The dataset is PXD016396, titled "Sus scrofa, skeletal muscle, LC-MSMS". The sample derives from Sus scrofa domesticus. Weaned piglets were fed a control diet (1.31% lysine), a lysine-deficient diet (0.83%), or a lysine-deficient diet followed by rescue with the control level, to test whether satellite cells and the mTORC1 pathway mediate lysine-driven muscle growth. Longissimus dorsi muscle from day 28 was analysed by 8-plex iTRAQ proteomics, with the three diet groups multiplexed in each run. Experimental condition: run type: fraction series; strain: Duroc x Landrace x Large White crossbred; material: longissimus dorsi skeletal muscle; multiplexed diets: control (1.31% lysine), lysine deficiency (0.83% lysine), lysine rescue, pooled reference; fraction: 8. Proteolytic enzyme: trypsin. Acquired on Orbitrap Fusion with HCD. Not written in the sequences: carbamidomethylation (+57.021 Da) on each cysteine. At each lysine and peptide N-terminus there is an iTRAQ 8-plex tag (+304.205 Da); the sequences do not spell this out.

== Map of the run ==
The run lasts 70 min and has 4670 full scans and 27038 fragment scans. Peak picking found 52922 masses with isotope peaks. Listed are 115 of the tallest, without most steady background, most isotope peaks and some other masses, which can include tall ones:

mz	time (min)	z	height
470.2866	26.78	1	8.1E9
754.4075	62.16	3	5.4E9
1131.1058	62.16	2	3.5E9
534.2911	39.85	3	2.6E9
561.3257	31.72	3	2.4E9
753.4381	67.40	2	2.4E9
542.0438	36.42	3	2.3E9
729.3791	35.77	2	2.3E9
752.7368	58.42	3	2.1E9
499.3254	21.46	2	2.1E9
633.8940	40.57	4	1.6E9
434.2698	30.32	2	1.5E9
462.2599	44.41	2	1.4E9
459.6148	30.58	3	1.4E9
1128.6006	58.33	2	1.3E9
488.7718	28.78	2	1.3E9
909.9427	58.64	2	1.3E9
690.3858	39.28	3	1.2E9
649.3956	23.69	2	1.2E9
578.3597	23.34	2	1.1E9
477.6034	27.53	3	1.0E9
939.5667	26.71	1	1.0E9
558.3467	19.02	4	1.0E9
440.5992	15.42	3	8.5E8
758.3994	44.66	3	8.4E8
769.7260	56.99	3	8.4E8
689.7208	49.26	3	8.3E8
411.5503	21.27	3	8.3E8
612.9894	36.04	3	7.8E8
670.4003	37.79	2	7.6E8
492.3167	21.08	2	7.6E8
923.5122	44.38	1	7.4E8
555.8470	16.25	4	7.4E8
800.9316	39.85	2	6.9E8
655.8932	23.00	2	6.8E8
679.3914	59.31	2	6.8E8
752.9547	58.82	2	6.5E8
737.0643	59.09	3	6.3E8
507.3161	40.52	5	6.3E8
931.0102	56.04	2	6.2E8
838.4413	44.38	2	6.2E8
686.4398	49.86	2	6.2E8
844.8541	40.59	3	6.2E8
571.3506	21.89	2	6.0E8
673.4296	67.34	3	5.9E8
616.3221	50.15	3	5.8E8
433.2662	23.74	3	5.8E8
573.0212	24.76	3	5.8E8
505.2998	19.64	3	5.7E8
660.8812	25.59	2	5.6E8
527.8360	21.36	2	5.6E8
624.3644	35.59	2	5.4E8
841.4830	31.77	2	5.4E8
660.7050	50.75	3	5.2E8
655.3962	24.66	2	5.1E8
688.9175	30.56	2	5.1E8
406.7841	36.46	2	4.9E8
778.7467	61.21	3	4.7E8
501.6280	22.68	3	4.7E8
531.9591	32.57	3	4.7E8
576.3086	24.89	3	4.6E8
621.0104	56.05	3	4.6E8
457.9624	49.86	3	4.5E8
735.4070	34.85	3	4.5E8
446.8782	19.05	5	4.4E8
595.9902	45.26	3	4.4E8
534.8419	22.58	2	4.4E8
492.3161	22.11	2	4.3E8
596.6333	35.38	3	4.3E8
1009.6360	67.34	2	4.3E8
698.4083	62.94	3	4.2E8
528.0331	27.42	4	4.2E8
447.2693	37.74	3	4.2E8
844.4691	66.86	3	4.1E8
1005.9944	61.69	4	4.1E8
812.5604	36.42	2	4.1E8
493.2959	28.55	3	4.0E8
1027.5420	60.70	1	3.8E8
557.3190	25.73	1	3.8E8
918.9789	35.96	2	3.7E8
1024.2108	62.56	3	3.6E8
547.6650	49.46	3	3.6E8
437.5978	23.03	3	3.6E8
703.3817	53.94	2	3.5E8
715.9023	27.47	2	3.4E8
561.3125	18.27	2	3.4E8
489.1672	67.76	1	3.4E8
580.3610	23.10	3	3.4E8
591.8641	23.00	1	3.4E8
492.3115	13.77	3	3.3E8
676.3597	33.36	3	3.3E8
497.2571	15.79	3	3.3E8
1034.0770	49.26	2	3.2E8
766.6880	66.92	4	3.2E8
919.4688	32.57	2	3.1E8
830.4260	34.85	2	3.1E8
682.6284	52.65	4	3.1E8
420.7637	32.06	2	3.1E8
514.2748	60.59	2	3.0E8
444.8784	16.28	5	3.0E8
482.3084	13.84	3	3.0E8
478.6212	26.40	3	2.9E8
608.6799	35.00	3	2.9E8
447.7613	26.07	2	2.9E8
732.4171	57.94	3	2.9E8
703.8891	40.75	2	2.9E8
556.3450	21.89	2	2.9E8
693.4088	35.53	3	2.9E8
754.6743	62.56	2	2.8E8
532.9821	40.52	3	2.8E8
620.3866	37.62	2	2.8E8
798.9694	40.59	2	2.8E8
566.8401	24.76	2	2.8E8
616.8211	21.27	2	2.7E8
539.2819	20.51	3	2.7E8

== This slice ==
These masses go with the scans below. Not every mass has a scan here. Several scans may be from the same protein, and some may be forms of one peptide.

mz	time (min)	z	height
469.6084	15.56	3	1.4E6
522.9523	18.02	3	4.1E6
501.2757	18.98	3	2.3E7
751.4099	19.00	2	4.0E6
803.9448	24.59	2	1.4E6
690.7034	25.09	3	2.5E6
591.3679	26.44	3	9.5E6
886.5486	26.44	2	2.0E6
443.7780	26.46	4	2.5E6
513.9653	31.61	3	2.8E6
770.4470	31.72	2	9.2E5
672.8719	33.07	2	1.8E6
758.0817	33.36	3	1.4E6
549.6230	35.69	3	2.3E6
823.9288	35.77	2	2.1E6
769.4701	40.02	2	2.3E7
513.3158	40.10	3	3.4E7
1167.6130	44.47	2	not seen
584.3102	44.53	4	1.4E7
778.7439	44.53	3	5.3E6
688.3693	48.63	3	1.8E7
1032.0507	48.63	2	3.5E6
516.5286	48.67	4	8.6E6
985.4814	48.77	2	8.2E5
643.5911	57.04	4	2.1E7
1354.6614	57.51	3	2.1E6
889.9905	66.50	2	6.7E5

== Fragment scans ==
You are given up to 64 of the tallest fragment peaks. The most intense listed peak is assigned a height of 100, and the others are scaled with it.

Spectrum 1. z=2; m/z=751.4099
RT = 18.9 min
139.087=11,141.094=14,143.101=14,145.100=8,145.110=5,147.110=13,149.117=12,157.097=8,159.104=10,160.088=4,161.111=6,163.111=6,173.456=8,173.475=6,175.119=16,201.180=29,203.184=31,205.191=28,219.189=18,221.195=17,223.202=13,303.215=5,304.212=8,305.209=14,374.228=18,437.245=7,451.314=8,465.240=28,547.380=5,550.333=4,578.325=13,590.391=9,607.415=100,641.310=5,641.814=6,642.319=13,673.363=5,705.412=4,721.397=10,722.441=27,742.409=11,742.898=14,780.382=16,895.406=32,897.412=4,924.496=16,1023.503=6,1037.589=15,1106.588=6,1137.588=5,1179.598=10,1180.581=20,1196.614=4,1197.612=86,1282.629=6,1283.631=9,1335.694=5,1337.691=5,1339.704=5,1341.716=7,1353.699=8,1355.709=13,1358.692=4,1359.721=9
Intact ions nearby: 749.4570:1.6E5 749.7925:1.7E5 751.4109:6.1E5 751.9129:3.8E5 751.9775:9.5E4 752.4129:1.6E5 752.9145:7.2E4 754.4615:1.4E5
Ranked matches:
* CLSDDKR (95%)
Ion assignments: y1 (175.119) | y2 (607.415) | y3 (722.441) | y5 (924.496) | y6 (1037.589) | b1 (465.240) | b2 (578.325) | b4 (780.382) | b5 (895.406) | y2-NH3 (590.391) | y3-NH3 (705.412) | a1 (437.245) | a2 (550.333) | p-H2O++ (742.409) | p-NH3++ (742.898) | intact tag (305.209)

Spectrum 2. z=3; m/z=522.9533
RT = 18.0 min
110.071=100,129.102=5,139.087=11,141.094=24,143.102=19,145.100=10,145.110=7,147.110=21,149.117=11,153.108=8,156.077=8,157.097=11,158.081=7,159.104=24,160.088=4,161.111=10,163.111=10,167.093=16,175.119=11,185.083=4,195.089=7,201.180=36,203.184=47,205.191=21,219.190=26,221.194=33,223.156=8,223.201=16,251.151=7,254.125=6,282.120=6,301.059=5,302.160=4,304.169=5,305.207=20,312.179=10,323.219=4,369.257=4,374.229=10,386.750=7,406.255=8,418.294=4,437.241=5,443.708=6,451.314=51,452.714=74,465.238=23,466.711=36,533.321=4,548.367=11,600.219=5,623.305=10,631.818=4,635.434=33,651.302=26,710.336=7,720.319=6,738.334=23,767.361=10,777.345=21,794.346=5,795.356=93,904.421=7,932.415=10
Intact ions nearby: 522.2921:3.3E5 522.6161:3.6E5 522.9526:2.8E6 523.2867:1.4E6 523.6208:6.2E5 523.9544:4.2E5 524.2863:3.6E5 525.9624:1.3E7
Ranked matches:
* CGESGHLAK (99%)
Ion assignments: y1 (451.314) | y3 (635.434) | y4++ (386.750) | b1 (465.238) | b3 (651.302) | b4 (738.334) | b5 (795.356) | b6 (932.415) | b6++ (466.711) | b4-H2O (720.319) | b5-H2O (777.345) | a1 (437.241) | a3 (623.305) | a4 (710.336) | a5 (767.361) | a6 (904.421) | internal SGH (282.120) | Imm-H (110.071)

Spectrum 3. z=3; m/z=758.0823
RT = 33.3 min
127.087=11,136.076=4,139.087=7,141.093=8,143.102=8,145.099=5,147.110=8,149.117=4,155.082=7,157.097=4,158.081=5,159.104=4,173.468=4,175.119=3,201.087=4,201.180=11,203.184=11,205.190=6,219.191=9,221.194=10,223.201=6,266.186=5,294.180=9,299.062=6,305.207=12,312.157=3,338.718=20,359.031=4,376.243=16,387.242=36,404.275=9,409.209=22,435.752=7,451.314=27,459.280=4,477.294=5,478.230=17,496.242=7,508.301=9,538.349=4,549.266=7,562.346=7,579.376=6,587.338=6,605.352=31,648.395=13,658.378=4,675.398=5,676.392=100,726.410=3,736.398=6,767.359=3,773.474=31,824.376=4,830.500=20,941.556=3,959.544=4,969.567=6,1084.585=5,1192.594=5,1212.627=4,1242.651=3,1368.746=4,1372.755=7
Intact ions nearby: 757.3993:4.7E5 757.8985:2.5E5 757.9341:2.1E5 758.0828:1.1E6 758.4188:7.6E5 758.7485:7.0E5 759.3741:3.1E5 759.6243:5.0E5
Ranked matches:
* ATQAPPVDSAAEGPPQK (99%)
Ion assignments: y1 (451.314) | y2 (579.376) | y3++ (338.718) | y4 (773.474) | y4++ (387.242) | y5 (830.500) | y6 (959.544) | b1 (376.243) | b2 (477.294) | b3 (605.352) | b4 (676.392) | b7 (969.567) | b8 (1084.585) | b10 (1242.651) | y2-NH3 (562.346) | b2-H2O (459.280) | b3-H2O (587.338) | b4-H2O (658.378) | a4 (648.395) | internal GP-CO (127.087) | internal GP (155.082) | internal AE (201.087) | internal PPV (294.180) | internal PPVD (409.209)

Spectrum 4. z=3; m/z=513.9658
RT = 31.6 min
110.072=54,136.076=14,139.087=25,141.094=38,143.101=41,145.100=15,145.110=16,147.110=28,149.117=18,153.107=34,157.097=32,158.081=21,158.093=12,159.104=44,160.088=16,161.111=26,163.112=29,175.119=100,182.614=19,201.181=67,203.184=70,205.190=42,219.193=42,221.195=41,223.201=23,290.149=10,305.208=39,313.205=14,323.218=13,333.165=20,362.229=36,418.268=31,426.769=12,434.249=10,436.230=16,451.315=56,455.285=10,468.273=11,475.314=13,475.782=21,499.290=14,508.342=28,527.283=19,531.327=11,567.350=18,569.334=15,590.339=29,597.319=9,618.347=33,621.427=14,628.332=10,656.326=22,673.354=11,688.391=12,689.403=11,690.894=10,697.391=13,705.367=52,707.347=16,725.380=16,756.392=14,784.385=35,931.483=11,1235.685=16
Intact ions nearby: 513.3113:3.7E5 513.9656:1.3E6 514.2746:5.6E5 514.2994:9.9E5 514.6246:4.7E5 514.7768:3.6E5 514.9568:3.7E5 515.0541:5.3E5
Ranked matches:
* GLDDIKDR (99%)
Ion assignments: y1 (175.119) | y2 (290.149) | y4++ (418.268) | y5++ (475.782) | b1 (362.229) | b2 (475.314) | b3 (590.339) | b4 (705.367) | y1-NH3 (158.093)

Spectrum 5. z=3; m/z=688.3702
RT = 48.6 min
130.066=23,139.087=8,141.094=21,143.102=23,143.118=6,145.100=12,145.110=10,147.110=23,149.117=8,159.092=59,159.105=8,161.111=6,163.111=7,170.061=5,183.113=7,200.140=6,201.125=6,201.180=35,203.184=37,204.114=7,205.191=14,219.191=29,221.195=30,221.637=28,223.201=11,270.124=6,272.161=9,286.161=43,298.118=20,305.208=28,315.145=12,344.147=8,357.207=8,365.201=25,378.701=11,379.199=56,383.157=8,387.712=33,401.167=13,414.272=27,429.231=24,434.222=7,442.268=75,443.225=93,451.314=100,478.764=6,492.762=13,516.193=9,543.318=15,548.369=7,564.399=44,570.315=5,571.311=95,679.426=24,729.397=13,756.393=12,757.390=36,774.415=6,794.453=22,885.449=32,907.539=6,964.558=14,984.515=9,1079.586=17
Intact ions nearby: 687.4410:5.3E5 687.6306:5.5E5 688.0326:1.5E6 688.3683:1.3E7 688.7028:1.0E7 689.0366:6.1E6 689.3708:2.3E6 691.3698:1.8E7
Ranked matches:
* HEWQVN[+0.9840]GLDDIK (99%)
Ion assignments: y1 (451.314) | y2 (564.399) | y3 (679.426) | y4 (794.453) | y5 (907.539) | y6 (964.558) | y7 (1079.586) | b1 (442.268) | b1++ (221.637) | b2 (571.311) | b2++ (286.161) | b3 (757.390) | b3++ (379.199) | b4 (885.449) | b4++ (443.225) | b5 (984.515) | b5++ (492.762) | b4-H2O++ (434.222) | a1 (414.272) | a2 (543.318) | a3 (729.397) | internal WQ (315.145) | internal N[+0.9840]GLD (401.167) | Imm-W (159.092)

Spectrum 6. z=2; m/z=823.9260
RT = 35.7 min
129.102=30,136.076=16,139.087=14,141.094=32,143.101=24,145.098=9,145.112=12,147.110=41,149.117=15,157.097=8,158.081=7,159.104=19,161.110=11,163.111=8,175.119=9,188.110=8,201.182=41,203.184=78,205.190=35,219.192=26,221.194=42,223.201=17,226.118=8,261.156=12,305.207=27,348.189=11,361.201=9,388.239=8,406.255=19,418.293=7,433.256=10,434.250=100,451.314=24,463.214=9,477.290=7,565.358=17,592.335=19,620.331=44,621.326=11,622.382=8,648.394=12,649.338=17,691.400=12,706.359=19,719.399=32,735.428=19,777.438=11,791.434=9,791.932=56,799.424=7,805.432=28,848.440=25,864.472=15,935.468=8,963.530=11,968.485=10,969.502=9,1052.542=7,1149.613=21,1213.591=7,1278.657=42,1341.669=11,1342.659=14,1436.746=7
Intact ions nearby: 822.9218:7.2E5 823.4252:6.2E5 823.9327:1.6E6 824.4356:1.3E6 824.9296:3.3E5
Ranked matches:
* EWVESM[+15.9949]GGK (90%)
Ion assignments: y1 (451.314) | y3 (565.358) | y5 (799.424) | b1 (434.250) | b2 (620.331) | b3 (719.399) | b4 (848.440) | b5 (935.468) | y4-CH4SO (648.394) | y4-NH3++ (348.189) | y5-CH4SO (735.428) | y6-CH4SO (864.472) | y7-CH4SO (963.530) | y8-CH4SO (1149.613) | a1 (406.255) | a2 (592.335) | a3 (691.400) | p-CH4SO++ (791.932)

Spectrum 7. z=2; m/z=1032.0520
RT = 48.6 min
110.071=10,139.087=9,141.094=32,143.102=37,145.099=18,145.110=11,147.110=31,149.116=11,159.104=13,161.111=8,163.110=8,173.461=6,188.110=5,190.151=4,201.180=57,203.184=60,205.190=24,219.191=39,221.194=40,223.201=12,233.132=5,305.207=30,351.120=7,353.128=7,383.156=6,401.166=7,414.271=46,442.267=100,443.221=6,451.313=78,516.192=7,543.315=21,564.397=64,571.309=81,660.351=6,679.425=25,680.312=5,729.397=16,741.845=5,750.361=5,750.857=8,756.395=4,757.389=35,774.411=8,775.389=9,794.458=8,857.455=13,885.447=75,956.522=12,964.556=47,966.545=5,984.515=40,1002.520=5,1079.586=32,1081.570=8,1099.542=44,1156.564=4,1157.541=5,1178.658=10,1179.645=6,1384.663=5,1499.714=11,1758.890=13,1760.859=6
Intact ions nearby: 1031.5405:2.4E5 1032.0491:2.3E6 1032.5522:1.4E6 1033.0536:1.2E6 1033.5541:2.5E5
The same neutral mass as scan 5, at another charge and at about the same time. Shared peaks include that scan's b4, b5, y1, y2, y3, y4, y6 and y7.
Ranked matches:
* HEWQVN[+0.9840]GLDDIK (99%)
Ion assignments: y1 (451.313) | y2 (564.397) | y3 (679.425) | y4 (794.458) | y6 (964.556) | y7 (1079.586) | y8 (1178.658) | b1 (442.267) | b2 (571.309) | b3 (757.389) | b4 (885.447) | b5 (984.515) | b6 (1099.542) | b7 (1156.564) | b9 (1384.663) | b10 (1499.714) | b10++ (750.361) | b10-NH3++ (741.845) | a1 (414.271) | a2 (543.315) | a3 (729.397) | a4 (857.455) | a5 (956.522) | internal N[+0.9840]GLD (401.166) | Imm-H (110.071) | b10++ iso1 (750.857)

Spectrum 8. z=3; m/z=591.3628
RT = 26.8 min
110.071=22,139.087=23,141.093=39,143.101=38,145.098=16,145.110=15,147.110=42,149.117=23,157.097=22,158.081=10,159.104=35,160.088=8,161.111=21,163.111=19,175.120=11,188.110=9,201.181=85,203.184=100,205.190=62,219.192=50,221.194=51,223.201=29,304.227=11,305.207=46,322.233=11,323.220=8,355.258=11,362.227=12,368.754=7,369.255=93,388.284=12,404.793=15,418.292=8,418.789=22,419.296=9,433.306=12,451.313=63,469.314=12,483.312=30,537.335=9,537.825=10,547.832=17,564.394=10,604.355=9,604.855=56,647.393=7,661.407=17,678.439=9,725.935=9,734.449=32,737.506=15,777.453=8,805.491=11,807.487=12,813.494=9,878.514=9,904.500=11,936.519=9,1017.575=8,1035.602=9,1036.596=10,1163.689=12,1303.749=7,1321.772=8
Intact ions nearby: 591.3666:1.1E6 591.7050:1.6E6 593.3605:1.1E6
Ranked matches:
* KVEENIK (90%)
Ion assignments: y1 (451.313) | y2 (564.394) | y3 (678.439) | y4 (807.487) | y5 (936.519) | y6 (1035.602) | b1 (737.506) | b1++ (369.255) | b2++ (418.789) | b3++ (483.312) | b4++ (547.832) | b5++ (604.855) | b6 (1321.772) | y1-H2O (433.306) | y3-NH3 (661.407) | y6-H2O (1017.575) | b6-H2O (1303.749)

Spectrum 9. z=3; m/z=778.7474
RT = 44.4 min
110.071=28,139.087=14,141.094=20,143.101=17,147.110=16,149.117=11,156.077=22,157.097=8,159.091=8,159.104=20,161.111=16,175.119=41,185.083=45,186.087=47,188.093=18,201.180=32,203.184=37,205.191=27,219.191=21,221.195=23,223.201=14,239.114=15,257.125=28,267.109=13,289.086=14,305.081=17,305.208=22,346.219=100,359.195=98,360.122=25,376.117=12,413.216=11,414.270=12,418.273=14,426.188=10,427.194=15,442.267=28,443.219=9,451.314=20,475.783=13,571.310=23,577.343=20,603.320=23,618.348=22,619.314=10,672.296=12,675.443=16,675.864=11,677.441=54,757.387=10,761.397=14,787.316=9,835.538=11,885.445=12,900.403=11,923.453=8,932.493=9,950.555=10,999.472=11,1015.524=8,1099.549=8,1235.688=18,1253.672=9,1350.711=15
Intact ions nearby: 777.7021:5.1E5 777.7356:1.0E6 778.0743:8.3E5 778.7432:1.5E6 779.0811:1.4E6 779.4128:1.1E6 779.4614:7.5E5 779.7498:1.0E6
Relative to scan 7, this peptide measures about 271.13 Da heavier. Shared peaks include that scan's b1, b2, b3, b4 and b6. Shifted by that mass: scan 7's y2 to 835.538 (y4 here), y3 to 950.555 (y5 here), y6 to 1235.688 (y8 here), y7 to 1350.711 (y9 here).
Ranked matches:
* HEWQVN[+0.9840]GLDDIKDR (99%)
Ion assignments: y1 (175.119) | y4 (835.538) | y4++ (418.273) | y5 (950.555) | y5++ (475.783) | y8 (1235.688) | y8++ (618.348) | y9 (1350.711) | y9++ (675.864) | b1 (442.267) | b2 (571.310) | b3 (757.387) | b4 (885.445) | b6 (1099.549) | a1 (414.270) | Imm-H (110.071) | Imm-W (159.091)

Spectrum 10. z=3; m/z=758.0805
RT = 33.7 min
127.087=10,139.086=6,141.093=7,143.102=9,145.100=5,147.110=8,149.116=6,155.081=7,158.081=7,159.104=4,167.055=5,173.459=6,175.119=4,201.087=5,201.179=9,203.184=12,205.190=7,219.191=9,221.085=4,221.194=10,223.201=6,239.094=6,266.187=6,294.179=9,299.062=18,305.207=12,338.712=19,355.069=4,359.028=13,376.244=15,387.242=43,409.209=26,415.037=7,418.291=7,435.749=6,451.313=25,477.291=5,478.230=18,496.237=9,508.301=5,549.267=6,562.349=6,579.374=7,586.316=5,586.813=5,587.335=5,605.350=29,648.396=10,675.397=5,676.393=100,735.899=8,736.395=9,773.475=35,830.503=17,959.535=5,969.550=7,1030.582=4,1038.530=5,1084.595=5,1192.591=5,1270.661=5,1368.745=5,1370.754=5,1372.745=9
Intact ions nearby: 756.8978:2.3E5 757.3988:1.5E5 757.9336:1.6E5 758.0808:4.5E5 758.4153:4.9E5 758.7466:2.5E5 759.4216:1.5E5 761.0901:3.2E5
The same precursor as scan 3 and at about the same time. The peaks in common include scan 3's b8, y1, y2, y3++, y4, y4++, y5 and y6.
Ranked matches:
* ATQAPPVDSAAEGPPQK (99%)
Ion assignments: y1 (451.313) | y2 (579.374) | y3++ (338.712) | y4 (773.475) | y4++ (387.242) | y5 (830.503) | y6 (959.535) | y7 (1030.582) | b1 (376.244) | b2 (477.291) | b3 (605.350) | b4 (676.393) | b7 (969.550) | b8 (1084.595) | y2-NH3 (562.349) | y9-NH3++ (586.316) | b3-H2O (587.335) | a4 (648.396) | internal GP-CO (127.087) | internal GP (155.081) | internal AE (201.087) | internal PPV (294.179) | internal PPVDS (496.237) | intact tag (305.207) | y9-NH3++ iso1 (586.813)

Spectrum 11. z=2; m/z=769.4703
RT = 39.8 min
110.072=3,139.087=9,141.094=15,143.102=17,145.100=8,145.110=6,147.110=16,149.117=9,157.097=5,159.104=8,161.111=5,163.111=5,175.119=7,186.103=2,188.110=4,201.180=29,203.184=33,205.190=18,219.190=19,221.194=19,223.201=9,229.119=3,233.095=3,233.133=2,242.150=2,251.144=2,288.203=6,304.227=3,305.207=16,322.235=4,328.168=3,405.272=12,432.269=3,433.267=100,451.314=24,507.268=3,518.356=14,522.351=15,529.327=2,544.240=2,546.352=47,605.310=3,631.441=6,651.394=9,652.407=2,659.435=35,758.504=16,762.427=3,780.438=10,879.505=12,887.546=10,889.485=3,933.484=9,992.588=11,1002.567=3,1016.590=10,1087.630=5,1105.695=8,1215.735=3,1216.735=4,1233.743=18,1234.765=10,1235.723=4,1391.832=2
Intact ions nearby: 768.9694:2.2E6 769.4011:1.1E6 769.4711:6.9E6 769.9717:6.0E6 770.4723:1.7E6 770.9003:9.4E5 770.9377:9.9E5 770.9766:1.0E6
Ranked matches:
* QIIVEEAK (99%)
Ion assignments: y1 (451.314) | y2 (522.351) | y3 (651.394) | y4 (780.438) | y5 (879.505) | y6 (992.588) | b1 (433.267) | b2 (546.352) | b3 (659.435) | b4 (758.504) | b5 (887.546) | b6 (1016.590) | b7 (1087.630) | y4-H2O (762.427) | b2-NH3 (529.327) | a1 (405.272) | a2 (518.356) | a3 (631.441) | internal VE (229.119)

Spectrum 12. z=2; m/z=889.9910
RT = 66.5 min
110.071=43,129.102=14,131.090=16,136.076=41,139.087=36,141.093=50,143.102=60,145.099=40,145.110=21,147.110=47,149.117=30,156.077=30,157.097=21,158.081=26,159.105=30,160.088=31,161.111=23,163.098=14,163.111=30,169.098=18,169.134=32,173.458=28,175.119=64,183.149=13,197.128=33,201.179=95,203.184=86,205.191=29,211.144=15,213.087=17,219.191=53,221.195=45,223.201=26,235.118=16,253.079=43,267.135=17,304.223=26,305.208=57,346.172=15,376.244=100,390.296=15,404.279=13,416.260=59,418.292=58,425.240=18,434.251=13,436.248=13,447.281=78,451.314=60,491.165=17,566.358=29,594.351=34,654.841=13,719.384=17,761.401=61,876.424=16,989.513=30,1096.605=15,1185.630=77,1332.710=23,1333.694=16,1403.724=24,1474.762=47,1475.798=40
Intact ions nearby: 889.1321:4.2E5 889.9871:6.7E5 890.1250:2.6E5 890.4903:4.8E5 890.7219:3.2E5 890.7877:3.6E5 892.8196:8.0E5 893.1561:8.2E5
Ranked matches:
* AAFPVLDMVDLQR (99%)
Ion assignments: y1 (175.119) | y3 (416.260) | y6 (761.401) | y7 (876.424) | y8 (989.513) | y10 (1185.630) | y11 (1332.710) | y12 (1403.724) | b1 (376.244) | b2 (447.281) | b3 (594.351) | a3 (566.358) | internal PVLD (425.240)

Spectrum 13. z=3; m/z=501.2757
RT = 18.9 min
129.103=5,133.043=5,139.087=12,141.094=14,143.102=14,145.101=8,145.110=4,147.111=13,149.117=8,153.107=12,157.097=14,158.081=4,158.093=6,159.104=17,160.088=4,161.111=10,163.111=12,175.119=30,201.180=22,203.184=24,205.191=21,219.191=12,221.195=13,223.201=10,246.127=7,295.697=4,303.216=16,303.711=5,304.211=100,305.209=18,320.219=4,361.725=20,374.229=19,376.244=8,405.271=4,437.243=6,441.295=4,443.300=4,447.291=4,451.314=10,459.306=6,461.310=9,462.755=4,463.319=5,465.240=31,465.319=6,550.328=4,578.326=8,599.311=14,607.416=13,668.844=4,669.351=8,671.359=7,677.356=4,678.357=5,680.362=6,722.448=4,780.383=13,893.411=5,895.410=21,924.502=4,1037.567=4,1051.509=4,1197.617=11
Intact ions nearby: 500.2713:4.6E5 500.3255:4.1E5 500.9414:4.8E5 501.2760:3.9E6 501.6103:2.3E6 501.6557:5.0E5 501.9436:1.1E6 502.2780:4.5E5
Same neutral mass as scan 1, in a different charge state and at about the same time. Shared peaks include scan 1's b1, b2, b4, b5, y1, y2, y3 and y5.
Ranked matches:
* CLSDDKR (95%)
Ion assignments: y1 (175.119) | y2 (607.416) | y2++ (304.211) | y3 (722.448) | y3++ (361.725) | y5 (924.502) | y5++ (462.755) | b1 (465.240) | b2 (578.326) | b4 (780.383) | b5 (895.410) | y1-NH3 (158.093) | y2-NH3++ (295.697) | a1 (437.243) | a2 (550.328) | Imm-C(cam) (133.043) | intact tag (305.209)

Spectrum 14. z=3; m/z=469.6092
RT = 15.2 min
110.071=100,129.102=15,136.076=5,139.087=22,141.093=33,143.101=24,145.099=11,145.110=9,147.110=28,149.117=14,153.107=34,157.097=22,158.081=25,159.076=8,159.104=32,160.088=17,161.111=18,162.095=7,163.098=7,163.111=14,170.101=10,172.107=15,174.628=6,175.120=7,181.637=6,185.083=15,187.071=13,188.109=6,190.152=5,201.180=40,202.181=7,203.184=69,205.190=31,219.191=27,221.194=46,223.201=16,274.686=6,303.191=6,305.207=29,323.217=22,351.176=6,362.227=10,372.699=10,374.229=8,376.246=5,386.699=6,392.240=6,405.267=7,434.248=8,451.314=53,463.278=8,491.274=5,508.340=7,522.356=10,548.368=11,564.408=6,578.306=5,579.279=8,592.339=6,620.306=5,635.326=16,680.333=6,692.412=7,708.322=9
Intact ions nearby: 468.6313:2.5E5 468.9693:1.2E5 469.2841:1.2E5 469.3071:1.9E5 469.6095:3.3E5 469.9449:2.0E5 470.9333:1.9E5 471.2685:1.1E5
Relative to scan 2, this peptide measures about 160.03 Da lighter. Recurring here: that scan's y1. Moved by the same mass, divided by the ion's charge: scan 2's b3 to 491.274 (b2 here), b4 to 578.306 (b3 here), b5 to 635.326 (b4 here), b6++ to 386.699 (b5++ here).
Ranked matches:
* GESGHLAK (90%)
Ion assignments: y1 (451.314) | y2 (522.356) | b1 (362.227) | b2 (491.274) | b3 (578.306) | b4 (635.326) | b5++ (386.699) | a2 (463.278) | Imm-H (110.071)

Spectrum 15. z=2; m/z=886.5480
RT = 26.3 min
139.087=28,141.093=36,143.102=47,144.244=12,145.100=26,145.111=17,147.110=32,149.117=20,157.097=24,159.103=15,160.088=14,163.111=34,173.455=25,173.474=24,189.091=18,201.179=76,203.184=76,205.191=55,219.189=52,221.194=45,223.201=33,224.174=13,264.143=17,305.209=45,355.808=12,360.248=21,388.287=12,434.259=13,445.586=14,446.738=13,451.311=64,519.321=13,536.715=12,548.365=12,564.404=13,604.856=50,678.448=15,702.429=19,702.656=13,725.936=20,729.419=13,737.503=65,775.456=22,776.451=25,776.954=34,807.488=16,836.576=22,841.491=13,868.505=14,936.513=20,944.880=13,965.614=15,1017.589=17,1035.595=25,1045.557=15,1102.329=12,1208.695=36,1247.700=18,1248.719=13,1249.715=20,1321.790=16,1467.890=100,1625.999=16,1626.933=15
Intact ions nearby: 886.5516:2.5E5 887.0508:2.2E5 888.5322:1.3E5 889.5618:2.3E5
Same neutral mass as scan 8, at another charge and at about the same time. Shared peaks include that scan's b5++, b6, y1, y2, y3, y4, y5 and y6.
Ranked matches:
* KVEENIK (98%)
Ion assignments: y1 (451.311) | y2 (564.404) | y3 (678.448) | y4 (807.488) | y5 (936.513) | y6 (1035.595) | b1 (737.503) | b2 (836.576) | b3 (965.614) | b5 (1208.695) | b5++ (604.856) | b6 (1321.790) | y6-H2O (1017.589) | intact tag (305.209)

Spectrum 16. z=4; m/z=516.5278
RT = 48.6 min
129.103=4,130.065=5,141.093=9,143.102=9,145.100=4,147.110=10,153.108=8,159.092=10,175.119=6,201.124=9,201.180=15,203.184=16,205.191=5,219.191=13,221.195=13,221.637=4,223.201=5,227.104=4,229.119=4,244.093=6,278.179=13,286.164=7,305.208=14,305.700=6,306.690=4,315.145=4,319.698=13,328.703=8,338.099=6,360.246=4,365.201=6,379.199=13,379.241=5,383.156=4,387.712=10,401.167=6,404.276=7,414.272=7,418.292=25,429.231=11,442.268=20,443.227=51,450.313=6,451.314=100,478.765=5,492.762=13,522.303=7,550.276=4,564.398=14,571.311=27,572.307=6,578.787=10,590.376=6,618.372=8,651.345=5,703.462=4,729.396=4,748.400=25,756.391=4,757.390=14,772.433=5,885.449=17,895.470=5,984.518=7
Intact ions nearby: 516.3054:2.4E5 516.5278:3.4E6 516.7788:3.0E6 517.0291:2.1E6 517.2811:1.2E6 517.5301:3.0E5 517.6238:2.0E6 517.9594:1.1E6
The same neutral mass as scan 5, at another charge and at about the same time. Shared peaks include scan 5's b3, b3++, b4, b4++, b5, b5++, y1 and y2.
Ranked matches:
* HEWQVN[+0.9840]GLDDIK (90%)
Ion assignments: y1 (451.314) | y2 (564.398) | b1 (442.268) | b1++ (221.637) | b2 (571.311) | b2++ (286.164) | b3 (757.390) | b3++ (379.199) | b4 (885.449) | b4++ (443.227) | b5 (984.518) | b5++ (492.762) | b6++ (550.276) | b7++ (578.787) | a1 (414.272) | a3 (729.396) | internal LD-CO (201.124) | internal LD (229.119) | internal WQ (315.145) | internal N[+0.9840]GLD (401.167) | Imm-W (159.092)

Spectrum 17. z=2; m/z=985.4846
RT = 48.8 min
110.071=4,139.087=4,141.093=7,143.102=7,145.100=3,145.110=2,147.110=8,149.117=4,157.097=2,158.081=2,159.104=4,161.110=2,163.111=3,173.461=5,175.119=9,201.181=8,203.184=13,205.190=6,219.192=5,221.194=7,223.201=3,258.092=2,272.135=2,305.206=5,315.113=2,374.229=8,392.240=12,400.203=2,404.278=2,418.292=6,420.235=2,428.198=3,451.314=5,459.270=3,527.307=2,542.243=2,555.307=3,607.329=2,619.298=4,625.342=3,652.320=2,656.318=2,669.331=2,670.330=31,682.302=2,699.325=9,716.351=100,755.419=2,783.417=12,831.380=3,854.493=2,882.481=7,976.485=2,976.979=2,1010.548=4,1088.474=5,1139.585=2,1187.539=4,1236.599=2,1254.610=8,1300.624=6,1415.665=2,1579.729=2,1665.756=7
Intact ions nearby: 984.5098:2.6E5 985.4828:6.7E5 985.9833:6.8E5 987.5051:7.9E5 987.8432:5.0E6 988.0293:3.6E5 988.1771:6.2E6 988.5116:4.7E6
Ranked matches:
* SYDLVQEDPCGLNR (99%)
Ion assignments: y1 (175.119) | y4 (459.270) | y5 (619.298) | y6 (716.351) | y7 (831.380) | y9 (1088.474) | y10 (1187.539) | y11 (1300.624) | y12 (1415.665) | b1 (392.240) | b2 (555.307) | b3 (670.330) | b4 (783.417) | b5 (882.481) | b6 (1010.548) | b7 (1139.585) | b8 (1254.610) | y2-NH3 (272.135) | y6-NH3 (699.325) | b3-H2O (652.320) | b8-H2O (1236.599) | a2 (527.307) | a4 (755.419) | a5 (854.493) | p-H2O++ (976.485) | p-NH3++ (976.979) | internal PC (258.092) | internal PCG (315.113) | internal PCGL (428.198)

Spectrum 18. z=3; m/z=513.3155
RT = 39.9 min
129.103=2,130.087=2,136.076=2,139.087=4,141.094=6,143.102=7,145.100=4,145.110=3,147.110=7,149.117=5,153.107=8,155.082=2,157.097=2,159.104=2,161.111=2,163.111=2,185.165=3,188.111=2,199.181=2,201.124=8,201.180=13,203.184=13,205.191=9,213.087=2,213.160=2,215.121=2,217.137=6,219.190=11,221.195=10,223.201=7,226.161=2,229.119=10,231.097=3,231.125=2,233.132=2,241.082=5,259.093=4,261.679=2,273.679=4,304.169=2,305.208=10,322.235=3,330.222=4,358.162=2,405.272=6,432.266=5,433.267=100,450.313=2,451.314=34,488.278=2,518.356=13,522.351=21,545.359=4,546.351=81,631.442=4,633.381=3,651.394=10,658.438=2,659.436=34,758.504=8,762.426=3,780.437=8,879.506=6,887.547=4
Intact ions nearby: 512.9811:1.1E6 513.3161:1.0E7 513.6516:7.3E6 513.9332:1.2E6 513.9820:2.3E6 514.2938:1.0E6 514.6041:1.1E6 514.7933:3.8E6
Same neutral mass as scan 11, at another charge and at about the same time. The peaks in common include scan 11's b3, b4, b5, y1, y2, y3, y4 and y5.
Ranked matches:
* QIIVEEAK (99%)
Ion assignments: y1 (451.314) | y1++ (226.161) | y2 (522.351) | y2++ (261.679) | y3 (651.394) | y4 (780.437) | y5 (879.506) | b1 (433.267) | b2 (546.351) | b3 (659.436) | b4 (758.504) | b5 (887.547) | y3-H2O (633.381) | y4-H2O (762.426) | y6-NH3++ (488.278) | a1 (405.272) | a2 (518.356) | a3 (631.442) | internal IV-CO (185.165) | internal VE-CO (201.124) | internal IV (213.160) | internal VE (229.119) | internal EE-CO (231.097) | internal EE-H2O (241.082) | internal EE (259.093)

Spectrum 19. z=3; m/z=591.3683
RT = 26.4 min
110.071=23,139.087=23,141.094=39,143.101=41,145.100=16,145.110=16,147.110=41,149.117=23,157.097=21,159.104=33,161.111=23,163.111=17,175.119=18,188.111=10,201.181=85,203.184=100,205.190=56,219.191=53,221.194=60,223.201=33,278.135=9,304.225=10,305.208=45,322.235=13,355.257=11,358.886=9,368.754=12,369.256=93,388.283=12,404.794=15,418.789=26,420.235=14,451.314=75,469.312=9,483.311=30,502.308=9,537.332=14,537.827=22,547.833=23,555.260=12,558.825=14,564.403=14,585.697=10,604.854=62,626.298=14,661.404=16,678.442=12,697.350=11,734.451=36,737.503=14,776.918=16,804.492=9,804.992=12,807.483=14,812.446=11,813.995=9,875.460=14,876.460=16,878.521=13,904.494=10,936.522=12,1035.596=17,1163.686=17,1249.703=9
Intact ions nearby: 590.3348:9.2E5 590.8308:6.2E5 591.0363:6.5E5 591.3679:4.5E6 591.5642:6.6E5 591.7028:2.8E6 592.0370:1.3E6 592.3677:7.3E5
Same neutral mass as scan 15, in a different charge state and at about the same time. Shared peaks include that scan's b1, b5++, y1, y2, y3, y4, y5 and y6.
Ranked matches:
* KVEENIK (99%)
Ion assignments: y1 (451.314) | y2 (564.403) | y3 (678.442) | y4 (807.483) | y5 (936.522) | y6 (1035.596) | b1 (737.503) | b1++ (369.256) | b2++ (418.789) | b3++ (483.311) | b4++ (547.833) | b5++ (604.854) | b6++ (661.404) | p-NH3+++ (585.697) | intact tag (305.208)

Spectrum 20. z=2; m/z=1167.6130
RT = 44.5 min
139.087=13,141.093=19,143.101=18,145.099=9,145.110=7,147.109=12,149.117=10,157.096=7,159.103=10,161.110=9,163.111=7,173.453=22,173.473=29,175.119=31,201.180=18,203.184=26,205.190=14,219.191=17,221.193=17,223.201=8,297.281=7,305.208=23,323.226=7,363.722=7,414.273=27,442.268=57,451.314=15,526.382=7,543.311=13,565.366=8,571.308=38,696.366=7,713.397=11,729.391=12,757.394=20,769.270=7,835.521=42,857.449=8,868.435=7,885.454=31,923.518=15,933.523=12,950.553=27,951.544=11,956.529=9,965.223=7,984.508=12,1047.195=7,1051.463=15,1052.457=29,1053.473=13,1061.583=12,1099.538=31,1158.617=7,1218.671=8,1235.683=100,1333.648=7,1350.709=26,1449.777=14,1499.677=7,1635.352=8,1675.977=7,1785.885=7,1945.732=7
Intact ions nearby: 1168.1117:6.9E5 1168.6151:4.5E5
The same neutral mass as scan 9, at another charge and at about the same time. Recurring here: scan 9's b3, b4, b6, y1, y4, y5, y8 and y9.
Ranked matches:
* HEWQVN[+0.9840]GLDDIKDR (99%)
Ion assignments: y1 (175.119) | y4 (835.521) | y5 (950.553) | y8 (1235.683) | y9 (1350.709) | y10 (1449.777) | b1 (442.268) | b2 (571.308) | b3 (757.394) | b4 (885.454) | b5 (984.508) | b6 (1099.538) | b10 (1499.677) | y5-NH3 (933.523) | y8-NH3 (1218.671) | b4-NH3 (868.435) | a1 (414.273) | a2 (543.311) | a3 (729.391) | a4 (857.449) | p-H2O++ (1158.617)

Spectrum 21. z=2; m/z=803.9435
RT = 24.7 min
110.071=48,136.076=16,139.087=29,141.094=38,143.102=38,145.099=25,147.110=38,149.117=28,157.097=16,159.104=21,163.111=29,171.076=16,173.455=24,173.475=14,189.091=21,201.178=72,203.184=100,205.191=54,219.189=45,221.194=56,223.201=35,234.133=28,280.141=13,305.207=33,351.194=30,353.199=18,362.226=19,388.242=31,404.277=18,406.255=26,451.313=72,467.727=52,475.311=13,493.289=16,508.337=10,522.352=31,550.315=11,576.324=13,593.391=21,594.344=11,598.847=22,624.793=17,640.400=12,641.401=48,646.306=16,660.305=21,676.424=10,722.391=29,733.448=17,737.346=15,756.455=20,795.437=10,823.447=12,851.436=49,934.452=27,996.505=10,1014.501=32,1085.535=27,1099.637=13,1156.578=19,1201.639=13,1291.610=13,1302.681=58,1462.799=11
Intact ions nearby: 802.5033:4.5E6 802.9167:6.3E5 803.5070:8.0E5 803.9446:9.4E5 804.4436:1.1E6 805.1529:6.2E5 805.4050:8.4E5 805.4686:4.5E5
Ranked matches:
* TSTQEYAAK (99%)
Ion assignments: y1 (451.313) | y2 (522.352) | y3 (593.391) | y4 (756.455) | y8 (1201.639) | b1 (406.255) | b2 (493.289) | b3 (594.344) | b4 (722.391) | b5 (851.436) | b6 (1014.501) | b7 (1085.535) | b8 (1156.578) | b3-H2O (576.324) | b6-H2O (996.505) | a5 (823.447) | p-NH3++ (795.437) | Imm-Y (136.076)

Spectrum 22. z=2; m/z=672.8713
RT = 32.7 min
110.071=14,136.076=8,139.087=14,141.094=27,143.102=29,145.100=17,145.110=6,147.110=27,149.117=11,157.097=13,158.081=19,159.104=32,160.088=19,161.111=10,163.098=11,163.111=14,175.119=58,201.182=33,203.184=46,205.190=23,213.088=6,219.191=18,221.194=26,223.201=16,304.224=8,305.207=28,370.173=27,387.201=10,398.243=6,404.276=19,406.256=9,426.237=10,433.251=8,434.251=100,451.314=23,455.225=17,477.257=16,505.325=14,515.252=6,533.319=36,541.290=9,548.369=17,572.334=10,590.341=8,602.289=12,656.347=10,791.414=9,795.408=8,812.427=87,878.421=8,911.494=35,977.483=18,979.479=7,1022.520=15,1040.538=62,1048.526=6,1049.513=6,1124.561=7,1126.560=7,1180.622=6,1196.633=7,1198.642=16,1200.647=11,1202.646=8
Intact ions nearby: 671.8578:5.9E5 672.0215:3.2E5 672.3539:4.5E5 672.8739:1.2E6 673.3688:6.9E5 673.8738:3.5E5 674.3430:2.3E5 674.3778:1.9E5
Ranked matches:
* EVPLSGAPDR (99%)
Ion assignments: y1 (175.119) | y3 (387.201) | y5 (515.252) | y6 (602.289) | y8 (812.427) | y9 (911.494) | b1 (434.251) | b2 (533.319) | y3-NH3 (370.173) | y8-NH3 (795.408) | a1 (406.256) | a2 (505.325) | internal PLSGA (426.237)

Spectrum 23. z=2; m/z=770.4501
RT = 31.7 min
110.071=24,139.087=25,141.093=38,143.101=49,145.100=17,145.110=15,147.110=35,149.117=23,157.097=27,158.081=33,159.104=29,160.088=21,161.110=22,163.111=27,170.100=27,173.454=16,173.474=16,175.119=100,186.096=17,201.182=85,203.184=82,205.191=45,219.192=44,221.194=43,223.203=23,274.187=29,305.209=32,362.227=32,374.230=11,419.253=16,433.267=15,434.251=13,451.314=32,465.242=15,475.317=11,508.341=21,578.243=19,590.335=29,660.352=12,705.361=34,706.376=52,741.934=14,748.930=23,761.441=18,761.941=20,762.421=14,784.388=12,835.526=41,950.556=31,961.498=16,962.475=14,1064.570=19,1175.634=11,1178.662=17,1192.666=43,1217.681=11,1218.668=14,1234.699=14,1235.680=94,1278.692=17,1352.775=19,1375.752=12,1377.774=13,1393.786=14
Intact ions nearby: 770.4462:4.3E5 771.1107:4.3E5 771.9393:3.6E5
Same neutral mass as scan 4, in a different charge state and at about the same time. The peaks in common include scan 4's b1, b2, b3, b4 and y1.
Ranked matches:
* GLDDIKDR (95%)
Ion assignments: y1 (175.119) | y4 (835.526) | y5 (950.556) | y7 (1178.662) | b1 (362.227) | b2 (475.317) | b3 (590.335) | b4 (705.361) | p-H2O++ (761.441) | p-NH3++ (761.941) | intact tag (305.209)

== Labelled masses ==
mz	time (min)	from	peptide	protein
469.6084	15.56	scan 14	GESGHLAK	CCHC-type zinc finger nucleic acid binding protein (A0A480V605)
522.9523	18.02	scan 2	CGESGHLAK	CCHC-type zinc finger nucleic acid binding protein (A0A480V605)
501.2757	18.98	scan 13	CLSDDKR	CFL2
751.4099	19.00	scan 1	CLSDDKR	CFL2
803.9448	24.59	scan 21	TSTQEYAAK	CAMK2G
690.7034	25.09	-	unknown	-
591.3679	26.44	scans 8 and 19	KVEENIK	ST13
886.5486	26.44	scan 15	KVEENIK	ST13
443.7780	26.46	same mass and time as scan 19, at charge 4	KVEENIK	ST13
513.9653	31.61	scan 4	GLDDIKDR	CFL2
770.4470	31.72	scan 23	GLDDIKDR	CFL2
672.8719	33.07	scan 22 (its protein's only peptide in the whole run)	EVPLSGAPDR	LMO7 (rests on one peptide)
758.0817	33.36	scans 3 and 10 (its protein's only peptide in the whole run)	ATQAPPVDSAAEGPPQK	HSPB3 (rests on one peptide)
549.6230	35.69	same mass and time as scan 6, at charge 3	EWVESM[+15.9949]GGK	ST13
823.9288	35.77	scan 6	EWVESM[+15.9949]GGK	ST13
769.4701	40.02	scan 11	QIIVEEAK	CFL2
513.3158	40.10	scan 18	QIIVEEAK	CFL2
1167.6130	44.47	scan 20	HEWQVN[+0.9840]GLDDIKDR	CFL2
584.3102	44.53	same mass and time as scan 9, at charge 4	HEWQVN[+0.9840]GLDDIKDR	CFL2
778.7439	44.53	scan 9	HEWQVN[+0.9840]GLDDIKDR	CFL2
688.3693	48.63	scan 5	HEWQVN[+0.9840]GLDDIK	CFL2
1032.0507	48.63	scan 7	HEWQVN[+0.9840]GLDDIK	CFL2
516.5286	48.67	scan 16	HEWQVN[+0.9840]GLDDIK	CFL2
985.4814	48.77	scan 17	SYDLVQEDPCGLNR	Exportin-5 (A0A8D1AZF2)
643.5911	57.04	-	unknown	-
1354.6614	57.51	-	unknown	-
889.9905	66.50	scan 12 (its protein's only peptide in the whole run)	AAFPVLDMVDLQR	HDHD5 (rests on one peptide)

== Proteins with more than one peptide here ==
- Scans 1, 4, 5, 7, 9, 11, 13, 16, 18, 20 and 23: 5 peptides of Cofilin-2 (CFL2, Q5G6V9). These scans cover residues 39-53 and 133-146 of its 166 residues.
- Scans 2 and 14: 2 peptides of CCHC-type zinc finger nucleic acid binding protein (A0A480V605). These scans cover residues 112-120 of its 233 residues.
- Scans 6, 8, 15 and 19: 2 peptides of Suppression of tumorigenicity 13 (Colon carcinoma) (Hsp70 interacting protein) (ST13, A0A0B8RVG5). These scans cover residues 33-41 and 64-70 of its 369 residues.